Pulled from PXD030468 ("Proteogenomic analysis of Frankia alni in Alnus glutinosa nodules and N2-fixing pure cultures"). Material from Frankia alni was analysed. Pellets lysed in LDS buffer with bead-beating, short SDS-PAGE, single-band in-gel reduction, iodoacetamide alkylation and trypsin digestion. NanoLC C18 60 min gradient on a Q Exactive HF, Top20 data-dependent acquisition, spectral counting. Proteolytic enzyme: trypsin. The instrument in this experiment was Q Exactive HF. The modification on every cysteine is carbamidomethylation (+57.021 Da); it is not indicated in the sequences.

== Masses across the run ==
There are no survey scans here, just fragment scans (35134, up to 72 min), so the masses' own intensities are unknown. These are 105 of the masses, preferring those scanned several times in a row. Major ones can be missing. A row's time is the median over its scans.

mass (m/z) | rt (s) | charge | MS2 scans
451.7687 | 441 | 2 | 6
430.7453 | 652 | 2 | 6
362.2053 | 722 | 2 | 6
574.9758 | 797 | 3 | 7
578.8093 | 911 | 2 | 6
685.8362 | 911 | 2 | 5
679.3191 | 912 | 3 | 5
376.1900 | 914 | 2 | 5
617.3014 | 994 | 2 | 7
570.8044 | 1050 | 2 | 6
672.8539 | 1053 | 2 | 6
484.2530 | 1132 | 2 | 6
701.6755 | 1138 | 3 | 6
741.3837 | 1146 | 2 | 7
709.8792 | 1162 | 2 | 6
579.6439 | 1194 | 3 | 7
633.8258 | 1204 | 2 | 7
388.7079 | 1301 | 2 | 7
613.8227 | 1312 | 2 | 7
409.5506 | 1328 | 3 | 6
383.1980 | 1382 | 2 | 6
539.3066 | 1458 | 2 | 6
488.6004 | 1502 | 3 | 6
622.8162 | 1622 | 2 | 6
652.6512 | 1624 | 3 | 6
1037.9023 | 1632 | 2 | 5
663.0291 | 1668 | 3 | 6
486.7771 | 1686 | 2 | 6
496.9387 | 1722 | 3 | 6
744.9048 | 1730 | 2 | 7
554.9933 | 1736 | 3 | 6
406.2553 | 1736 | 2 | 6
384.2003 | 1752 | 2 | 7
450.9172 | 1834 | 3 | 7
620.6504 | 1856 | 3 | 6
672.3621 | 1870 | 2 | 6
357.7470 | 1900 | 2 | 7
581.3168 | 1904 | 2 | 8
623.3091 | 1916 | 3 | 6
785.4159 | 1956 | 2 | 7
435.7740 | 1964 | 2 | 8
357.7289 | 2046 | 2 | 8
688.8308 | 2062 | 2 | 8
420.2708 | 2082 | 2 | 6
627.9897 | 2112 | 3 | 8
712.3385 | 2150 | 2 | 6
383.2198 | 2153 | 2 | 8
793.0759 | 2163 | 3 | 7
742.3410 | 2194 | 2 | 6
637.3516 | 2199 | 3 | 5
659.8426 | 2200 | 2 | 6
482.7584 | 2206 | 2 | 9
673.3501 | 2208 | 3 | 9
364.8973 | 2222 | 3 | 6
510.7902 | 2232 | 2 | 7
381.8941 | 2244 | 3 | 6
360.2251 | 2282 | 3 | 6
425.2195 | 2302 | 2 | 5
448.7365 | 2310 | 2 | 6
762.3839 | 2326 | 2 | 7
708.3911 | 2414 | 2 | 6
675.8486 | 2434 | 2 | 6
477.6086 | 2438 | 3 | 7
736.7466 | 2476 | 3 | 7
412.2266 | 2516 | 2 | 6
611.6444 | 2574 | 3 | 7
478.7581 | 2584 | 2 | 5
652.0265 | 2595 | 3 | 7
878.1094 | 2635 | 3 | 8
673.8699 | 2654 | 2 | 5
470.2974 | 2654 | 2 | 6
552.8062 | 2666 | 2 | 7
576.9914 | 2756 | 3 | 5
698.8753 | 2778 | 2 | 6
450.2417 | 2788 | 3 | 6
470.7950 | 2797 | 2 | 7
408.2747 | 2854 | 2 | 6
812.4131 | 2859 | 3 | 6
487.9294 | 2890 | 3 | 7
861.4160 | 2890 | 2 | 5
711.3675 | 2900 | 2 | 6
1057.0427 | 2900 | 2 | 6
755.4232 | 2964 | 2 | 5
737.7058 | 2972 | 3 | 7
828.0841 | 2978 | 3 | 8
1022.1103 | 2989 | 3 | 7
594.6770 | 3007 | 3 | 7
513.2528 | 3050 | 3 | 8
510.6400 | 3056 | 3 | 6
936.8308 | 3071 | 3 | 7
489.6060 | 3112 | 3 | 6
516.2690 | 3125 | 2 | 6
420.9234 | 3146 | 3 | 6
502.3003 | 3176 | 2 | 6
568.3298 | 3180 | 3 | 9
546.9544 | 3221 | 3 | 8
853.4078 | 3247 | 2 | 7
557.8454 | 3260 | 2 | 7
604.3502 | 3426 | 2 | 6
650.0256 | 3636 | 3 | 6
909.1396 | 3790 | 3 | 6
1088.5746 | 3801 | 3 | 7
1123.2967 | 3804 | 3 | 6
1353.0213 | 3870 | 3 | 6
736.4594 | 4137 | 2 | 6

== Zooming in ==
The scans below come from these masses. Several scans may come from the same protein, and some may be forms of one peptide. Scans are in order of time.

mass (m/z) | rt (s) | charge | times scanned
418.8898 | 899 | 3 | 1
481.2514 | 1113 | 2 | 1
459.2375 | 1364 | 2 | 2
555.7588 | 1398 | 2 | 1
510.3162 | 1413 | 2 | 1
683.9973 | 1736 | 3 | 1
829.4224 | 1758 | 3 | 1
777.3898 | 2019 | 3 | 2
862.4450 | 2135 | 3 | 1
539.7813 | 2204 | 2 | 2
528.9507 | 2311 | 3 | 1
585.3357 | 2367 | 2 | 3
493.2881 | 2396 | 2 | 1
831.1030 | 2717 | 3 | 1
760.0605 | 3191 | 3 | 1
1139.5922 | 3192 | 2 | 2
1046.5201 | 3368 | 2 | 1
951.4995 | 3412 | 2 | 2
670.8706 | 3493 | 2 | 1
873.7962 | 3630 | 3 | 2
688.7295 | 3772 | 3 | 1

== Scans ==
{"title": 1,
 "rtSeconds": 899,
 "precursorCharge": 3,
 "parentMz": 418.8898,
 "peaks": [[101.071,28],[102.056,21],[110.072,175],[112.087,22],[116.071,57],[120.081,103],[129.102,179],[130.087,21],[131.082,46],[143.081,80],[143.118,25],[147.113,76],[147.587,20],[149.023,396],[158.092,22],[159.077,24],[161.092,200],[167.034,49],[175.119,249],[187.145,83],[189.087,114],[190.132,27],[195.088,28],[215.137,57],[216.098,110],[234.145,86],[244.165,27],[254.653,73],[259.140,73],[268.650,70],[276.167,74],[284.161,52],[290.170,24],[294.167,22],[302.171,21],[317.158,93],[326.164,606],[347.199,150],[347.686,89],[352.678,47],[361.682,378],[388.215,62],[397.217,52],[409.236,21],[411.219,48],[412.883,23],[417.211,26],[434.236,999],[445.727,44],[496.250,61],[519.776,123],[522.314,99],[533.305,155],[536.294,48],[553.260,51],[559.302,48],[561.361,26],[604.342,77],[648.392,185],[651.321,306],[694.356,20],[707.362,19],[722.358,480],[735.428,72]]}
Call: HRLEDAVSATR
Confidence in the match: 99%
Next best: none
From: Chaperonin GroEL 1 (groEL1, Q0RRL9)
Fragment ions: 102.056 is imm(E), 110.072 is imm(H), 112.087 is imm(R-NH3), 131.082 is internal-SA-CO, 147.587 is b2++, 158.092 is y1-NH3, 159.077 is internal-SA, 175.119 is y1, 259.140 is y2-NH3, 268.650 is b4++, 276.167 is y2, 294.167 is b2, 317.158 is b5-H2O++, 326.164 is b5++, 352.678 is b6-H2O++, 361.682 is b6++, 411.219 is b7++, 412.883 is prec-H2O+++, 417.211 is y4-NH3, 434.236 is y4, 445.727 is b8-H2O++, 533.305 is y5, 536.294 is b4, 559.302 is y10++, 604.342 is y6, 651.321 is b5, 722.358 is b6

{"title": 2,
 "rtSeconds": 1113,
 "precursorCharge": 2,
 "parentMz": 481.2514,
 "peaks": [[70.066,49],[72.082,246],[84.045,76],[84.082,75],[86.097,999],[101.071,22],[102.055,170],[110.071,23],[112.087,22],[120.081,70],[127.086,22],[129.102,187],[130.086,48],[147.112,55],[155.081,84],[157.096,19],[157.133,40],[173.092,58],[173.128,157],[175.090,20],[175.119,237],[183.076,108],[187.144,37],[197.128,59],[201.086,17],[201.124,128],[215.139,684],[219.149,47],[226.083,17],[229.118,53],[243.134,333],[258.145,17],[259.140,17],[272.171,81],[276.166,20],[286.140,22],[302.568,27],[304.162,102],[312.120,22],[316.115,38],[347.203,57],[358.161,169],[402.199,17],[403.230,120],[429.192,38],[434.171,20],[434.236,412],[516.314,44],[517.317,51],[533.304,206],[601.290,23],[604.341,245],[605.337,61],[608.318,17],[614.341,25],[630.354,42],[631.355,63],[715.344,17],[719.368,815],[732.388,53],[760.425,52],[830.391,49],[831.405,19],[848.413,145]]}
Against scan 1, this peptide measures about 293.16 Da lighter. Recurring here: scan 1's y1, y2, y4, y5 and y6. Moved by the same mass: scan 1's b4 to 243.134 (b2 here), b5 to 358.161 (b3 here).
Call: LEDAVSATR
Confidence in the match: 99%
Next best: none
From: Chaperonin GroEL 1 (groEL1, Q0RRL9)
Fragment ions: 72.082 is imm(V), 84.045 is imm(E-H2O), 86.097 is imm(L/I), 102.055 is imm(E), 112.087 is imm(R-NH3), 155.081 is internal-AT-H2O, 173.092 is internal-AT, 175.119 is y1, 215.139 is a2, 243.134 is b2, 258.145 is internal-AVS, 259.140 is y2-NH3, 276.166 is y2, 286.140 is internal-DAV, 316.115 is internal-EDA, 347.203 is y3, 358.161 is b3, 434.236 is y4, 533.304 is y5, 604.341 is y6, 719.368 is y7, 848.413 is y8

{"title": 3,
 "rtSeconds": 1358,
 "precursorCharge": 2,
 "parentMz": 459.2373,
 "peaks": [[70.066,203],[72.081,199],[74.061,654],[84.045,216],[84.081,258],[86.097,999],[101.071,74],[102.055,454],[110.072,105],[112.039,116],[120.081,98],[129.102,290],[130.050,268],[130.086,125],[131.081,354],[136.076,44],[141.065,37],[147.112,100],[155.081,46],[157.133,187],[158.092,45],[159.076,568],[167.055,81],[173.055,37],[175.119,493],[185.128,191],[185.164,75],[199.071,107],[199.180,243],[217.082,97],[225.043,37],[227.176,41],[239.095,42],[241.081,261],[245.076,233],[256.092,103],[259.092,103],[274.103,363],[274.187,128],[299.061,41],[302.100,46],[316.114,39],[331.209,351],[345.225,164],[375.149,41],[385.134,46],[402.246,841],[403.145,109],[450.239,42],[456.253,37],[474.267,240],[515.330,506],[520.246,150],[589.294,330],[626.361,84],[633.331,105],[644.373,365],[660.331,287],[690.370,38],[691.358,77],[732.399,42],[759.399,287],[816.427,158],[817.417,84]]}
Call: TGDELAGVR
Confidence in the match: 99%
Next best: none
From: Chaperonin GroEL 1 (groEL1, Q0RRL9)
Fragment ions: 72.081 is imm(V), 74.061 is a1, 84.045 is imm(E-H2O), 86.097 is imm(L/I), 102.055 is imm(E), 131.081 is a2, 141.065 is b2-H2O, 157.133 is internal-LA-CO, 158.092 is y1-NH3, 159.076 is b2, 173.055 is internal-GD, 175.119 is y1, 185.128 is internal-LA, 217.082 is internal-DE-CO, 245.076 is internal-DE, 256.092 is b3-H2O, 274.103 is b3, 274.187 is y2, 302.100 is internal-GDE, 331.209 is y3, 375.149 is a4, 385.134 is b4-H2O, 402.246 is y4, 403.145 is b4, 515.330 is y5, 626.361 is y6-H2O, 644.373 is y6, 759.399 is y7, 816.427 is y8

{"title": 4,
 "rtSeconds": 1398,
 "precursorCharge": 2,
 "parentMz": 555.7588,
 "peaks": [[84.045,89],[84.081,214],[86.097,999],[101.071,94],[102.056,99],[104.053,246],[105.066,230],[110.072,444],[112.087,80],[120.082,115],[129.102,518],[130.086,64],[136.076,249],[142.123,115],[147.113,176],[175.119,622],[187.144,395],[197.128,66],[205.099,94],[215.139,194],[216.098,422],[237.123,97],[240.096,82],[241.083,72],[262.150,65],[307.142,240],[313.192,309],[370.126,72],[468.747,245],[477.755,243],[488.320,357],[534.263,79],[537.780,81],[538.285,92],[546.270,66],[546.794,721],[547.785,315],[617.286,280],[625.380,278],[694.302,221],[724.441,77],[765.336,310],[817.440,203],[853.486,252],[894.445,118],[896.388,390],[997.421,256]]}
Call: ITMACQVCK
Confidence in the match: 99%
Next best: none
From: Large ribosomal subunit protein bL33 (rpmG, Q0RRU1)
Fragment ions: 84.045 is imm(Q-NH3), 84.081 is imm(K-NH3), 86.097 is imm(L/I), 101.071 is imm(Q), 104.053 is imm(M), 129.102 is y1-H2O, 130.086 is y1-NH3, 147.113 is y1, 187.144 is a2, 197.128 is b2-H2O, 215.139 is b2, 307.142 is y2, 534.263 is y4, 694.302 is y5, 765.336 is y6, 896.388 is y7, 997.421 is y8

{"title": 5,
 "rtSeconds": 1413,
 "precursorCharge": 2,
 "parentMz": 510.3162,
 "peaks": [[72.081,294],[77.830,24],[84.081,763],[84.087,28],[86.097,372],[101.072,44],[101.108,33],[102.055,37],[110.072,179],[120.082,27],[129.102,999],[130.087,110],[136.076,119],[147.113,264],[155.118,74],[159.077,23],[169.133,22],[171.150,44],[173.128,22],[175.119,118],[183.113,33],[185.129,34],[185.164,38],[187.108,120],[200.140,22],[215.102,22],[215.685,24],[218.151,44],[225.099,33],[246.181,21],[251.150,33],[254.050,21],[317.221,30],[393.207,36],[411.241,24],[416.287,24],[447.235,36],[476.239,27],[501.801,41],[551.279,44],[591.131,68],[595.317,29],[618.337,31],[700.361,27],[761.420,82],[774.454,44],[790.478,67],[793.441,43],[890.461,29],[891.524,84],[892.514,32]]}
Call: KTFQVVAVK
Confidence in the match: 99%
Next best: none
From: Chaperonin GroEL 1 (groEL1, Q0RRL9)
Fragment ions: 72.081 is imm(V), 84.081 is imm(K-NH3), 101.072 is imm(Q), 101.108 is a1, 120.082 is imm(F), 129.102 is y1-H2O, 130.087 is y1-NH3, 147.113 is y1, 246.181 is y2, 317.221 is y3, 416.287 is y4, 501.801 is prec-NH3++, 774.454 is b7, 790.478 is y7, 891.524 is y8

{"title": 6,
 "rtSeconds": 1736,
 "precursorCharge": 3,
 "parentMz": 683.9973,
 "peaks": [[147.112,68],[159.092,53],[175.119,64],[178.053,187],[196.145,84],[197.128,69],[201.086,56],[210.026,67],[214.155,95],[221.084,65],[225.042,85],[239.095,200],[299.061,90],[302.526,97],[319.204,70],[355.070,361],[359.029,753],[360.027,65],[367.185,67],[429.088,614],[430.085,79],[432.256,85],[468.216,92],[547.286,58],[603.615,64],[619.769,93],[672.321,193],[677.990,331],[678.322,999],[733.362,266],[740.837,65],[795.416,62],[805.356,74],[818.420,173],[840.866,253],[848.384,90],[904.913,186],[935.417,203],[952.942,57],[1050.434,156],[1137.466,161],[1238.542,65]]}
Call: QLKAEIETSDSDWDREK
Confidence in the match: 99%
Next best: none
From: Chaperonin GroEL 1 (groEL1, Q0RRL9)
Fragment ions: 147.112 is y1, 159.092 is imm(W), 201.086 is internal-AE, 214.155 is a2, 367.185 is y5++, 432.256 is y3, 468.216 is y7++, 547.286 is y4, 603.615 is y15+++, 619.769 is y10++, 677.990 is prec-H2O+++, 678.322 is prec-NH3+++, 733.362 is y5, 740.837 is y12++, 795.416 is b7-NH3, 805.356 is y13++, 840.866 is y14++, 848.384 is y6, 904.913 is y15++, 935.417 is y7, 952.942 is y16-NH3++, 1050.434 is y8, 1137.466 is y9, 1238.542 is y10

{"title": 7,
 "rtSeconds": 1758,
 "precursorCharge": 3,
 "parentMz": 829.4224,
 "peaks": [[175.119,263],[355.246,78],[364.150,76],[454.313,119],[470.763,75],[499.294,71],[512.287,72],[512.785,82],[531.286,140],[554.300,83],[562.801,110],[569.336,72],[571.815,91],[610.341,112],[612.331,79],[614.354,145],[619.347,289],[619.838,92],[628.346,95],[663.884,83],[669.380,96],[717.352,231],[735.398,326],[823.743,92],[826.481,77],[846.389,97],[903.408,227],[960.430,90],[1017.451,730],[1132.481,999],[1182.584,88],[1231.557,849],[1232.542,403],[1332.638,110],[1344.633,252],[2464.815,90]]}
Call: RVVVDKENTTIVDGGGEADAVADR
Confidence in the match: 99%
Next best: none
From: Chaperonin GroEL 1 (groEL1, Q0RRL9)
Fragment ions: 175.119 is y1, 355.246 is b3, 454.313 is b4, 470.763 is b8++, 512.287 is b9-H2O++, 512.785 is b9-H2O++ M+1, 531.286 is y5, 562.801 is b10-H2O++, 569.336 is b5, 571.815 is b10++, 619.347 is b11-H2O++, 619.838 is b11-NH3++, 628.346 is b11++, 669.380 is b12-NH3++, 717.352 is y7, 735.398 is b13++, 823.743 is prec-NH3+++, 826.481 is b7, 846.389 is y8, 903.408 is y9, 960.430 is y10, 1017.451 is y11, 1132.481 is y12, 1231.557 is y13, 1344.633 is y14

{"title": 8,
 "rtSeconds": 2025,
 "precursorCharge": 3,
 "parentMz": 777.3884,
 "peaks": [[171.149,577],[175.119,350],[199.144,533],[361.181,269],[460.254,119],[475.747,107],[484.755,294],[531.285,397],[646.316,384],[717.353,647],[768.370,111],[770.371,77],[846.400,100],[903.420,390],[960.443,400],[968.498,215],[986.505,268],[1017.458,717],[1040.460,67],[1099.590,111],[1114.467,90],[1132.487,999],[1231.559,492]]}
Compared with scan 7, the neutral mass is about 156.10 Da lighter. Shared peaks include scan 7's y5, y7, y8, y9, y10, y11, y12 and y13. Moved by the same mass: scan 7's b3 to 199.144 (b2 here).
Call: VVVDKENTTIVDGGGEADAVADR
Confidence in the match: 99%
Next best: none
From: Chaperonin GroEL 1 (groEL1, Q0RRL9)
Fragment ions: 171.149 is a2, 175.119 is y1, 199.144 is b2, 361.181 is y3, 460.254 is y4, 484.755 is b9-H2O++, 531.285 is y5, 646.316 is y6, 717.353 is y7, 846.400 is y8, 903.420 is y9, 960.443 is y10, 968.498 is b9-H2O, 986.505 is b9, 1017.458 is y11, 1099.590 is b10, 1114.467 is y12-H2O, 1132.487 is y12, 1231.559 is y13

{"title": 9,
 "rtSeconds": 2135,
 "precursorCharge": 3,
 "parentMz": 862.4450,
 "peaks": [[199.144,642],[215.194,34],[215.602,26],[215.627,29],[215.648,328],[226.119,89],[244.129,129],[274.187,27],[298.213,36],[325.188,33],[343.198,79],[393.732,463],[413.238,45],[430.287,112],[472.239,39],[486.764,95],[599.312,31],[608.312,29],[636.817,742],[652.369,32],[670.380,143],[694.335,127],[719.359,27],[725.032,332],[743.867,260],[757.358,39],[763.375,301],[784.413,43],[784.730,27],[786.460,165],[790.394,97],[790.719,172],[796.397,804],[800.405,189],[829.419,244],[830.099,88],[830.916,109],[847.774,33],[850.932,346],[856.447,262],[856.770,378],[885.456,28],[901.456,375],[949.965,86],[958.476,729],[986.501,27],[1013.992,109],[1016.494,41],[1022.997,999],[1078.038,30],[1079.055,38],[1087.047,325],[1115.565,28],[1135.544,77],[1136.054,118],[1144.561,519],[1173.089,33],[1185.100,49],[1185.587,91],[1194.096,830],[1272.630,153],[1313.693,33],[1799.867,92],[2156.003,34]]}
Against scan 8, the neutral mass is about 255.17 Da heavier. Recurring here: that scan's b2. Shifted by that mass: that scan's y1 to 430.287 (y3 here), y5 to 786.460 (y7 here), y11 to 1272.630 (y13 here).
Call: VVVDKENTTIVDGGGEADAVADRVR
Confidence in the match: 99%
Next best: none
From: Chaperonin GroEL 1 (groEL1, Q0RRL9)
Fragment ions: 199.144 is b2, 215.648 is y3++, 244.129 is internal-DK, 274.187 is y2, 298.213 is b3, 343.198 is internal-VDK, 393.732 is y7++, 413.238 is b4, 430.287 is y3, 472.239 is internal-VDKE, 486.764 is y9++, 608.312 is y12++, 636.817 is y13++, 652.369 is b6-H2O, 670.380 is b6, 694.335 is y14++, 743.867 is y15++, 763.375 is y22+++, 784.413 is b7, 786.460 is y7, 796.397 is y23+++, 800.405 is y16++, 829.419 is y24+++, 850.932 is y17++, 856.447 is prec-H2O+++, 856.770 is prec-NH3+++, 901.456 is y18++, 949.965 is y19-NH3++, 958.476 is y19++, 1013.992 is y20-H2O++, 1022.997 is y20++, 1078.038 is y21-H2O++, 1087.047 is y21++, 1135.544 is y22-H2O++, 1136.054 is y22-NH3++, 1144.561 is y22++, 1185.100 is y23-H2O++, 1185.587 is y23-NH3++, 1194.096 is y23++, 1272.630 is y13, 1313.693 is b12, 1799.867 is b18

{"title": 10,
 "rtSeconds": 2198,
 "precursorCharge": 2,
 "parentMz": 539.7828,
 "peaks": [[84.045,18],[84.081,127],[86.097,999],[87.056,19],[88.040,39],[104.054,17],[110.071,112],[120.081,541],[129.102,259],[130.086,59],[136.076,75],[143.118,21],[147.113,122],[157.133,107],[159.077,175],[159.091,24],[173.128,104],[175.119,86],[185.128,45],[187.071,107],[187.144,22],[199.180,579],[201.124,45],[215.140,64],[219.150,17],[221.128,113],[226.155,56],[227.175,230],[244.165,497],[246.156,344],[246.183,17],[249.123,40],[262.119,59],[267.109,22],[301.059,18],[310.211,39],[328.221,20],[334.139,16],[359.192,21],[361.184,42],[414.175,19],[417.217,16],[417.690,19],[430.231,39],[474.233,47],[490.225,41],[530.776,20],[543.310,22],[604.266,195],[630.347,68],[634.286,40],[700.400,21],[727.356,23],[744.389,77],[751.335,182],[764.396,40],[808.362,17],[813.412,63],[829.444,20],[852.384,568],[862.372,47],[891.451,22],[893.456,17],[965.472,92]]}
Call: ILTFNEDAR
Confidence in the match: 99%
Next best: none
From: Chaperonin GroEL 1 (groEL1, Q0RRL9)
Fragment ions: 84.045 is imm(E-H2O), 86.097 is imm(L/I), 87.056 is imm(N), 88.040 is imm(D), 120.081 is imm(F), 159.077 is internal-DA-CO, 175.119 is y1, 187.071 is internal-DA, 187.144 is internal-LT-CO, 199.180 is a2, 215.140 is internal-LT, 221.128 is internal-TF-CO, 227.175 is b2, 246.156 is y2, 249.123 is internal-TF, 262.119 is internal-FN, 310.211 is b3-H2O, 328.221 is b3, 361.184 is y3, 417.690 is y7-H2O++, 474.233 is y8-H2O++, 490.225 is y4, 530.776 is prec-H2O++, 604.266 is y5, 751.335 is y6, 852.384 is y7, 965.472 is y8

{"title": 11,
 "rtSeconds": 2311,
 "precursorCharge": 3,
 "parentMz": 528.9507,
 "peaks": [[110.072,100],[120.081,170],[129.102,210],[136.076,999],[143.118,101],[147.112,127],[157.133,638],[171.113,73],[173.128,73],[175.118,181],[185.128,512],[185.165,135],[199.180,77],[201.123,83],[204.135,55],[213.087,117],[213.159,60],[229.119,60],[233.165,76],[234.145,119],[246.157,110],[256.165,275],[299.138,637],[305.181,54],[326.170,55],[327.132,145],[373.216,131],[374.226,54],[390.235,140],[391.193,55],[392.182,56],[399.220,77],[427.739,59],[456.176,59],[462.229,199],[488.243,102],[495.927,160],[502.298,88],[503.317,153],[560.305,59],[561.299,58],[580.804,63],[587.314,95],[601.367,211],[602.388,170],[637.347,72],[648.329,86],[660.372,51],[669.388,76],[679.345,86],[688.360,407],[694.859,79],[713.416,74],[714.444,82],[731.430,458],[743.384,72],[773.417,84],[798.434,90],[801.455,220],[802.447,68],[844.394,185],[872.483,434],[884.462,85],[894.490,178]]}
Call: unidentified
Part of the spectrum fits: AIALTVDTPR, 2+, precursor 528.81. Ions: 175.118 is y1, 185.128 is b2, 256.165 is b3, 488.243 is y4, 587.314 is y5, 688.360 is y6, 872.483 is y8

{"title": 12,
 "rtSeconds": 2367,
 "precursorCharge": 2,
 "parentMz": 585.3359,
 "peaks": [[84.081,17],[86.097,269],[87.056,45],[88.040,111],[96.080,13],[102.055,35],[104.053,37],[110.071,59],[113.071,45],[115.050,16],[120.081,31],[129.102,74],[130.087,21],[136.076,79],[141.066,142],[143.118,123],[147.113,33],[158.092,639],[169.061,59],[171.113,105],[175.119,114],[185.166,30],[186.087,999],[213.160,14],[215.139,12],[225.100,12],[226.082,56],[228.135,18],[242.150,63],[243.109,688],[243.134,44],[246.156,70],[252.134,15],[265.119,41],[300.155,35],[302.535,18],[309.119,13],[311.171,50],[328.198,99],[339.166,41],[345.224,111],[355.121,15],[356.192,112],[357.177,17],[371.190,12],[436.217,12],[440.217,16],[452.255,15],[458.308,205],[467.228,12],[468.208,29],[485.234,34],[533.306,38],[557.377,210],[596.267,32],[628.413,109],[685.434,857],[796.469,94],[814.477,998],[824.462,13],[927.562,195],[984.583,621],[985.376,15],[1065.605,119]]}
Call: NAGLEGAVIVAR
Confidence in the match: 99%
Next best: none
From: Chaperonin GroEL 1 (groEL1, Q0RRL9)
Fragment ions: 86.097 is imm(L/I), 87.056 is a1, 102.055 is imm(E), 143.118 is internal-GL-CO, 158.092 is a2, 169.061 is b2-NH3, 171.113 is internal-GL, 175.119 is y1, 185.166 is internal-VI-CO, 186.087 is b2, 213.160 is internal-VI, 215.139 is internal-LE-CO, 225.100 is b3-H2O, 226.082 is b3-NH3, 228.135 is internal-GAV, 242.150 is internal-AGL, 243.109 is b3, 243.134 is internal-LE, 246.156 is y2, 300.155 is internal-GLE, 328.198 is y3-NH3, 339.166 is b4-NH3, 345.224 is y3, 356.192 is b4, 357.177 is internal-GLEG, 371.190 is internal-AGLE, 458.308 is y4, 467.228 is b5-H2O, 468.208 is b5-NH3, 485.234 is b5, 557.377 is y5, 596.267 is b7-NH3, 628.413 is y6, 685.434 is y7, 796.469 is y8-H2O, 814.477 is y8, 927.562 is y9, 984.583 is y10

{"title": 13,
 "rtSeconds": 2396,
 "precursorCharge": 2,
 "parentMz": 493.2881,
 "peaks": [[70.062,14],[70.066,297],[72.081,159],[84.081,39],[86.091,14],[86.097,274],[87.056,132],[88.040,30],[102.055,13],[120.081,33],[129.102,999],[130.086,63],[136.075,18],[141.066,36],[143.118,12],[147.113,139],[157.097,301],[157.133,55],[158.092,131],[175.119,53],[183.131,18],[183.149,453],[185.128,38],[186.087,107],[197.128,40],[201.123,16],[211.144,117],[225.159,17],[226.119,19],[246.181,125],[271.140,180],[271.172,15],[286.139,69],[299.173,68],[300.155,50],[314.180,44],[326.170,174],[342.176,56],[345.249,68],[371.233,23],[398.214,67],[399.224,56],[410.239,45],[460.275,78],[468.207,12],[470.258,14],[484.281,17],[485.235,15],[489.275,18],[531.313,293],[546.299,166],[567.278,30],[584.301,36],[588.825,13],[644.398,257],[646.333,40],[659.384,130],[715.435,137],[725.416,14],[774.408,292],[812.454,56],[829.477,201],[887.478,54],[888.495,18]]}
Call: GVNALADVVK
Confidence in the match: 99%
Next best: none
From: Chaperonin GroEL 1 (groEL1, Q0RRL9)
Fragment ions: 72.081 is imm(V), 84.081 is imm(K-NH3), 86.097 is imm(L/I), 87.056 is imm(N), 88.040 is imm(D), 129.102 is a2, 130.086 is y1-NH3, 147.113 is y1, 157.097 is b2, 157.133 is internal-AL-CO, 158.092 is internal-NA-CO, 185.128 is internal-AL, 186.087 is internal-NA, 246.181 is y2, 271.140 is b3, 286.139 is internal-ADV, 299.173 is internal-NAL, 300.155 is internal-LAD, 314.180 is a4, 342.176 is b4, 345.249 is y3, 399.224 is internal-LADV, 460.275 is y4, 484.281 is prec-H2O++, 531.313 is y5, 644.398 is y6, 715.435 is y7, 812.454 is y8-NH3, 829.477 is y8

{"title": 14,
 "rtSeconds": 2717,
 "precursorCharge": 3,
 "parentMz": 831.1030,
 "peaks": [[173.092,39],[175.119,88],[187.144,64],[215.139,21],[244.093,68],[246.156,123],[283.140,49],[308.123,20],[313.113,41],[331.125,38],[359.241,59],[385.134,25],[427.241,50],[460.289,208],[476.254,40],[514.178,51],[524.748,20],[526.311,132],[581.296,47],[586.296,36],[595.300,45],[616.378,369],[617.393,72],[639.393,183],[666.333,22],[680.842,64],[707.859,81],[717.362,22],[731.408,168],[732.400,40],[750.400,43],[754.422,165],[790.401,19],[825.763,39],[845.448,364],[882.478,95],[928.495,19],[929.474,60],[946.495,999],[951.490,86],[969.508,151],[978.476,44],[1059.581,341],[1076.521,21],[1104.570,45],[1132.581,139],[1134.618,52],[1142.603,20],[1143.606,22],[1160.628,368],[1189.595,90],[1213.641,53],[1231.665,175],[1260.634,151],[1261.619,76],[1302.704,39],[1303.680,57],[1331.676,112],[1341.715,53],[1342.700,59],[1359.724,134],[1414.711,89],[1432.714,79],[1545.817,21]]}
Call: GRNVVIDQSYGAATITNDGVTIAR
Confidence in the match: 99%
Next best: none
From: Chaperonin GroEL 1 (groEL1, Q0RRL9)
Fragment ions: 173.092 is internal-AT, 175.119 is y1, 187.144 is internal-TI-CO, 215.139 is internal-TI, 244.093 is internal-DQ, 246.156 is y2, 308.123 is internal-SYG, 313.113 is internal-DQS-H2O, 331.125 is internal-DQS, 359.241 is y3, 427.241 is b4, 460.289 is y4, 476.254 is b9-H2O++, 526.311 is b5, 586.296 is b11-H2O++, 595.300 is b11++, 616.378 is y6, 639.393 is b6, 707.859 is b14-H2O++, 731.408 is y7, 754.422 is b7, 845.448 is y8, 882.478 is b8, 929.474 is y9-NH3, 946.495 is y9, 969.508 is b9, 1059.581 is y10, 1132.581 is b10, 1143.606 is y11-NH3, 1160.628 is y11, 1189.595 is b11, 1231.665 is y12, 1260.634 is b12, 1302.704 is y13, 1303.680 is a13, 1331.676 is b13, 1341.715 is y14-H2O, 1342.700 is y14-NH3, 1359.724 is y14, 1414.711 is b14-H2O, 1432.714 is b14, 1545.817 is b15

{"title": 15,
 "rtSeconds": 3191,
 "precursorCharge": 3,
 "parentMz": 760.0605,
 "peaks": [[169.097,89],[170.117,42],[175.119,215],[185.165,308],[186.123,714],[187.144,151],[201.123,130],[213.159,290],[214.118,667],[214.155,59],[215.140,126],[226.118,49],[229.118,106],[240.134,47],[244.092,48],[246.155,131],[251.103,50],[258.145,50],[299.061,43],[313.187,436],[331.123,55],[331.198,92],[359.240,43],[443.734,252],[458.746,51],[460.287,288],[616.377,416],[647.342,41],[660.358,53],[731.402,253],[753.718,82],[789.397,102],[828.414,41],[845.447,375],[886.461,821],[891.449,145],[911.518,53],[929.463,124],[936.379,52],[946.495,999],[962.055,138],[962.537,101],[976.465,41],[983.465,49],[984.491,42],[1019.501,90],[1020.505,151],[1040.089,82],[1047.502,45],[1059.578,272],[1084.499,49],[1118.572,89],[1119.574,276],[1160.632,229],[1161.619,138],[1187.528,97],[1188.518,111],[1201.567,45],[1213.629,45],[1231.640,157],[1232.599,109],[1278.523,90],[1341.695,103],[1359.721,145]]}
Compared with scan 14, the neutral mass is about 213.13 Da lighter. The peaks in common include that scan's y4, y6, y7, y8, y9, y10, y11 and y14. Moved by the same mass: that scan's b4 to 214.118 (b2 here), b5 to 313.187 (b3 here), b11 to 976.465 (b9 here), b12 to 1047.502 (b10 here).
Call: NVVIDQSYGAATITNDGVTIAR
Confidence in the match: 99%
Next best: none
From: Chaperonin GroEL 1 (groEL1, Q0RRL9)
Fragment ions: 175.119 is y1, 185.165 is internal-VI-CO, 186.123 is a2, 187.144 is internal-TI-CO, 201.123 is internal-VT, 213.159 is internal-VI, 214.118 is b2, 215.140 is internal-TI, 229.118 is internal-ID, 240.134 is internal-GVT-H2O, 244.092 is internal-DQ, 246.155 is y2, 251.103 is internal-SY, 258.145 is internal-GVT, 313.187 is b3, 331.123 is internal-DQS, 359.240 is y3, 460.287 is y4, 616.377 is y6, 731.402 is y7, 828.414 is y8-NH3, 845.447 is y8, 929.463 is y9-NH3, 946.495 is y9, 976.465 is b9, 1047.502 is b10, 1059.578 is y10, 1160.632 is y11, 1359.721 is y14

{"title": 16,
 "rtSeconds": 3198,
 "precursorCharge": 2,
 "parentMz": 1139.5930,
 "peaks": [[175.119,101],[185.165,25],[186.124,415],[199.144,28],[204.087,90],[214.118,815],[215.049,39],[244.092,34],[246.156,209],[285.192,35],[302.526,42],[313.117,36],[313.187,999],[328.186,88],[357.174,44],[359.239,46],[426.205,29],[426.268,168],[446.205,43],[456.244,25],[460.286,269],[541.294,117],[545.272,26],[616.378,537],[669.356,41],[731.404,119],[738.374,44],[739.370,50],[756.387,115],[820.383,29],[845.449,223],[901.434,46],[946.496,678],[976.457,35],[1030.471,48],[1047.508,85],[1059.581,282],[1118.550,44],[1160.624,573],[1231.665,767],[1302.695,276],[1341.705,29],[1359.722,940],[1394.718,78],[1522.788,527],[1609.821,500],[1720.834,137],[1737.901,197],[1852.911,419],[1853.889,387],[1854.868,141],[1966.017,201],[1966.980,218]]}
The same neutral mass as scan 15, in a different charge state and at about the same time. Shared peaks include that scan's y4, y6, y7, y8, y9, y10, y11 and y14.
Call: NVVIDQSYGAATITNDGVTIAR
Confidence in the match: 99%
Next best: none
From: Chaperonin GroEL 1 (groEL1, Q0RRL9)
Fragment ions: 175.119 is y1, 186.124 is a2, 199.144 is internal-VV, 214.118 is b2, 244.092 is internal-DQ, 246.156 is y2, 285.192 is a3, 313.187 is b3, 328.186 is internal-VID, 357.174 is internal-IDQ, 359.239 is y3, 426.268 is b4, 456.244 is internal-VIDQ, 460.286 is y4, 541.294 is b5, 616.378 is y6, 669.356 is b6, 731.404 is y7, 738.374 is b7-H2O, 739.370 is b7-NH3, 756.387 is b7, 845.449 is y8, 901.434 is b8-H2O, 946.496 is y9, 1030.471 is b10-NH3, 1047.508 is b10, 1059.581 is y10, 1118.550 is b11, 1160.624 is y11, 1231.665 is y12, 1302.695 is y13, 1341.705 is y14-H2O, 1359.722 is y14, 1522.788 is y15, 1609.821 is y16, 1720.834 is y17-NH3, 1852.911 is y18

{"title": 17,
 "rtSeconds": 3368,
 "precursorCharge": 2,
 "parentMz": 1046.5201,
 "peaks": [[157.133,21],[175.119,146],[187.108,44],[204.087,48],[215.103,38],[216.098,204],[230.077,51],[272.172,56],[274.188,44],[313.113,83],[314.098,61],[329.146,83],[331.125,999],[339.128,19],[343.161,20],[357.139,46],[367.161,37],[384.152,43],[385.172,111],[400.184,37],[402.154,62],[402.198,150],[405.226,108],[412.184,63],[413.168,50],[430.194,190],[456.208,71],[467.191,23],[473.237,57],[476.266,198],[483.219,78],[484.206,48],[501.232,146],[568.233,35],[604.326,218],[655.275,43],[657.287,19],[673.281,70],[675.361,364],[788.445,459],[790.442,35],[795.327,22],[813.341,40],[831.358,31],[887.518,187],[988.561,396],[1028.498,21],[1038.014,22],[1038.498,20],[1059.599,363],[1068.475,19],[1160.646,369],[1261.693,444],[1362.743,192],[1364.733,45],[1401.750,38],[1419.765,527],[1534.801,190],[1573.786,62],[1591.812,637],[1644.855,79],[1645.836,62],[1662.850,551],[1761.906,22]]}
Call: TNDVAGDGTTTATVLAQAMVR
Confidence in the match: 99%
Next best: none
From: Chaperonin GroEL 1 (groEL1, Q0RRL9)
Fragment ions: 175.119 is y1, 187.108 is internal-DV-CO, 215.103 is internal-DV, 216.098 is b2, 230.077 is internal-ND, 274.188 is y2, 313.113 is b3-H2O, 314.098 is b3-NH3, 329.146 is internal-NDV, 331.125 is b3, 343.161 is internal-DVAG, 400.184 is internal-NDVA, 402.198 is a4, 405.226 is y3, 412.184 is b4-H2O, 413.168 is b4-NH3, 430.194 is b4, 473.237 is a5, 476.266 is y4, 483.219 is b5-H2O, 484.206 is b5-NH3, 501.232 is b5, 604.326 is y5, 655.275 is b7-H2O, 673.281 is b7, 675.361 is y6, 788.445 is y7, 813.341 is b9-H2O, 887.518 is y8, 988.561 is y9, 1038.014 is prec-NH3++, 1059.599 is y10, 1160.646 is y11, 1261.693 is y12, 1362.743 is y13, 1401.750 is y14-H2O, 1419.765 is y14, 1534.801 is y15, 1591.812 is y16, 1645.836 is y17-NH3, 1662.850 is y17, 1761.906 is y18

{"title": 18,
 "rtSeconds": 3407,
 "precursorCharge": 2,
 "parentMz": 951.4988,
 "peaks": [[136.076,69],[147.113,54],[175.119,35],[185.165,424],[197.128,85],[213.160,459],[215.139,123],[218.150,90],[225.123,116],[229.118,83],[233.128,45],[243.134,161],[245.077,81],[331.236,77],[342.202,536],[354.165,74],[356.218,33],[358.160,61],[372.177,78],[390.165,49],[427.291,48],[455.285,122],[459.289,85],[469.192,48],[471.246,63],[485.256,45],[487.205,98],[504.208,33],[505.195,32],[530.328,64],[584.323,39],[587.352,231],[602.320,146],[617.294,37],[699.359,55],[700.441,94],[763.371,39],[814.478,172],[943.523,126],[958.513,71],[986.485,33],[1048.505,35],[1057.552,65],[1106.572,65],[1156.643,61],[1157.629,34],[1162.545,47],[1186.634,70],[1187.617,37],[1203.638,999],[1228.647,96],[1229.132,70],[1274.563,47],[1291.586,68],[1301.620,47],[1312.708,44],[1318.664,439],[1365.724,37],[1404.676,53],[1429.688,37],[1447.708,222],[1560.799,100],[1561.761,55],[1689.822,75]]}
Call: LVELEDPYENLGAQLAK
Confidence in the match: 99%
Next best: none
From: Chaperonin GroEL 1 (groEL1, Q0RRL9)
Fragment ions: 136.076 is imm(Y), 147.113 is y1, 185.165 is a2, 213.160 is b2, 215.139 is internal-EL-CO, 218.150 is y2, 225.123 is internal-EL-H2O, 229.118 is internal-VE, 243.134 is internal-EL, 245.077 is internal-ED, 331.236 is y3, 342.202 is b3, 354.165 is internal-ELE-H2O, 358.160 is internal-LED, 372.177 is internal-ELE, 390.165 is internal-PYE, 427.291 is a4, 455.285 is b4, 459.289 is y4, 471.246 is internal-VELE, 487.205 is internal-ELED, 504.208 is internal-PYEN, 505.195 is internal-EDPY, 530.328 is y5, 584.323 is b5, 587.352 is y6, 602.320 is y11++, 617.294 is internal-PYENL, 699.359 is b6, 700.441 is y7, 814.478 is y8, 943.523 is y9, 1106.572 is y10, 1203.638 is y11, 1301.620 is y12-NH3, 1318.664 is y12, 1429.688 is y13-H2O, 1447.708 is y13, 1560.799 is y14, 1689.822 is y15

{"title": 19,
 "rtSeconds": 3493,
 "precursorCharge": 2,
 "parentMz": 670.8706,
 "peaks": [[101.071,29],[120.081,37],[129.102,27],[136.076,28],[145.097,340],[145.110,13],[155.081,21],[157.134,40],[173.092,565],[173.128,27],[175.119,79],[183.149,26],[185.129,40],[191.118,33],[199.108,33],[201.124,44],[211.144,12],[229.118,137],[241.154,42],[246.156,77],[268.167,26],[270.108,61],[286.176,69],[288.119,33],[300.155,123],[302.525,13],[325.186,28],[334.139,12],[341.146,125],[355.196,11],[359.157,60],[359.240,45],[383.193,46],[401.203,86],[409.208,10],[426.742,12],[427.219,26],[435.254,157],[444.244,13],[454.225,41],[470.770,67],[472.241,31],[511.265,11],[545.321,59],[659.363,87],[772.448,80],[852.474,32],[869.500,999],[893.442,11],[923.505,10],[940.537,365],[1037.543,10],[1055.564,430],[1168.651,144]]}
Call: TALDAPLNWIAR
Confidence in the match: 99%
Next best: none
From: Chaperonin GroEL 1 (groEL1, Q0RRL9)
Fragment ions: 145.097 is a2, 155.081 is b2-H2O, 157.134 is internal-AL-CO, 173.092 is b2, 175.119 is y1, 183.149 is internal-PL-CO, 185.129 is internal-AL, 201.124 is internal-LD-CO, 211.144 is internal-PL, 229.118 is internal-LD, 246.156 is y2, 268.167 is b3-H2O, 286.176 is b3, 300.155 is internal-ALD, 325.186 is internal-PLN, 359.240 is y3, 383.193 is b4-H2O, 401.203 is b4, 426.742 is y7-NH3++, 435.254 is y7++, 444.244 is a5, 470.770 is y8++, 472.241 is b5, 511.265 is internal-PLNW, 545.321 is y4, 659.363 is y5, 772.448 is y6, 852.474 is y7-NH3, 869.500 is y7, 923.505 is y8-NH3, 940.537 is y8, 1055.564 is y9, 1168.651 is y10

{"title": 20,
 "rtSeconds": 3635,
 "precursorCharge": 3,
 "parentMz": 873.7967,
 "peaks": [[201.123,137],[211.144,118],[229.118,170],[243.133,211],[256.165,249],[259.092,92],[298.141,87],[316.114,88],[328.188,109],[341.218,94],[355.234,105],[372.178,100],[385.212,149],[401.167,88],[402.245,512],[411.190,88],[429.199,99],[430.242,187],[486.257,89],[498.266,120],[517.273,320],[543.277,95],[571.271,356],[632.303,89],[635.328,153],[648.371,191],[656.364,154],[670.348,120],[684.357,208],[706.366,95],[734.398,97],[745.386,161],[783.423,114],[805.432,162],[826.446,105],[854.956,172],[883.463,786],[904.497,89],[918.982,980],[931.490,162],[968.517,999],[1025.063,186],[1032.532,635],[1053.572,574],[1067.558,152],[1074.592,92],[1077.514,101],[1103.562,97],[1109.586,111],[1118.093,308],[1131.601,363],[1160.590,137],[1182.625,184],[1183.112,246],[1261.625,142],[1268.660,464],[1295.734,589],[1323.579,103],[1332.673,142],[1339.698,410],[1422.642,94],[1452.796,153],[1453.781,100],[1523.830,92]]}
Call: AAIEEGIVAGGGAALAHVTSVLDDGLGR
Confidence in the match: 99%
Next best: none
From: Chaperonin GroEL 1 (groEL1, Q0RRL9)
Fragment ions: 201.123 is internal-VT, 229.118 is internal-LD, 243.133 is internal-IE, 256.165 is b3, 259.092 is internal-EE, 316.114 is internal-EEG, 328.188 is internal-VLD, 341.218 is internal-GIVA, 372.178 is internal-IEE, 385.212 is b4, 401.167 is internal-LDDG, 402.245 is y4, 429.199 is internal-IEEG, 517.273 is y5, 543.277 is a6, 571.271 is b6, 632.303 is y6, 656.364 is a7, 670.348 is y13++, 684.357 is b7, 745.386 is y7, 783.423 is b8, 826.446 is y17++, 854.956 is y18++, 883.463 is y19++, 918.982 is y20++, 931.490 is y9, 968.517 is b11, 1025.063 is y22++, 1032.532 is y10, 1053.572 is y23++, 1109.586 is b24++, 1118.093 is y24++, 1131.601 is y11, 1182.625 is y25++, 1268.660 is y12, 1339.698 is y13, 1452.796 is y14, 1523.830 is y15

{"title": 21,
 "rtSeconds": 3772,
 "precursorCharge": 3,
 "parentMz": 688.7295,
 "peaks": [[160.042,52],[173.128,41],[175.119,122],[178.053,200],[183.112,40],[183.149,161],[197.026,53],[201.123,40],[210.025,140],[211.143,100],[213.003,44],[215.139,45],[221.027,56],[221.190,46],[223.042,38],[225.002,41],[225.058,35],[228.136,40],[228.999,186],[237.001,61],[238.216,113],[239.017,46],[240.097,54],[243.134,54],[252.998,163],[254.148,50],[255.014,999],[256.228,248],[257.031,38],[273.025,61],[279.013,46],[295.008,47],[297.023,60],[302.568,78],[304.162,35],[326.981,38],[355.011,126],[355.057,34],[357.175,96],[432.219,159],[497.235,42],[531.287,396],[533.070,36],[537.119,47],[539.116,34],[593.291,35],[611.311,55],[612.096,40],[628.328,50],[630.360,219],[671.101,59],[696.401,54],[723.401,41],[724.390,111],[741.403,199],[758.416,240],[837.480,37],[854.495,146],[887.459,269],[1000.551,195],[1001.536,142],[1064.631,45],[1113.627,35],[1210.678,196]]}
Call: ISALNEILPILEQVVQER
Confidence in the match: 99%
Next best: none
From: Chaperonin GroEL 1 (groEL1, Q0RRL9)
Fragment ions: 173.128 is a2, 175.119 is y1, 183.112 is b2-H2O, 201.123 is b2, 254.148 is b3-H2O, 304.162 is y2, 357.175 is internal-LNE, 432.219 is y3, 531.287 is y4, 611.311 is b6-NH3, 628.328 is b6, 630.360 is y5, 723.401 is b7-H2O, 724.390 is b7-NH3, 741.403 is b7, 758.416 is y6, 837.480 is b8-NH3, 854.495 is b8, 887.459 is y7, 1000.551 is y8, 1064.631 is b10, 1113.627 is y9, 1210.678 is y10

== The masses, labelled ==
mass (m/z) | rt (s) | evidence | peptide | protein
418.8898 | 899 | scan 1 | HRLEDAVSATR | groEL1
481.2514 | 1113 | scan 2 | LEDAVSATR | groEL1
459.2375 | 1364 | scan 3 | TGDELAGVR | groEL1
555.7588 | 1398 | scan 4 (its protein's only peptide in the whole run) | ITMACQVCK | rpmG (rests on one peptide)
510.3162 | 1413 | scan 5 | KTFQVVAVK | groEL1
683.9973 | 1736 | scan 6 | QLKAEIETSDSDWDREK | groEL1
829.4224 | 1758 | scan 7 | RVVVDKENTTIVDGGGEADAVADR | groEL1
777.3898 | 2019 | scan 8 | VVVDKENTTIVDGGGEADAVADR | groEL1
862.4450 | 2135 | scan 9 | VVVDKENTTIVDGGGEADAVADRVR | groEL1
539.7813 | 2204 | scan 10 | ILTFNEDAR | groEL1
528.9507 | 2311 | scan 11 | unknown | -
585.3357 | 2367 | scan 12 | NAGLEGAVIVAR | groEL1
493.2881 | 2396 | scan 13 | GVNALADVVK | groEL1
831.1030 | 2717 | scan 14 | GRNVVIDQSYGAATITNDGVTIAR | groEL1
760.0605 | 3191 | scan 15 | NVVIDQSYGAATITNDGVTIAR | groEL1
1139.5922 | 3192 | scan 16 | NVVIDQSYGAATITNDGVTIAR | groEL1
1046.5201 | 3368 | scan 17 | TNDVAGDGTTTATVLAQAMVR | groEL1
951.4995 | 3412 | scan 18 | LVELEDPYENLGAQLAK | groEL1
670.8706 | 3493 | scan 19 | TALDAPLNWIAR | groEL1
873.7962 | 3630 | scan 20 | AAIEEGIVAGGGAALAHVTSVLDDGLGR | groEL1
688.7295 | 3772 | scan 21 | ISALNEILPILEQVVQER | groEL1

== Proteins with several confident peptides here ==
- Scans 1, 2, 3, 5, 6, 7, 8, 9, 10, 12, 13, 14, 15, 16, 17, 18, 19, 20 and 21: 18 peptides of Chaperonin GroEL 1 (groEL1, Q0RRL9). These scans cover residues 4-12, 18-27, 34-74, 80-100, 225-242, 267-275, 320-362, 392-439 and 443-466 of its 550 residues.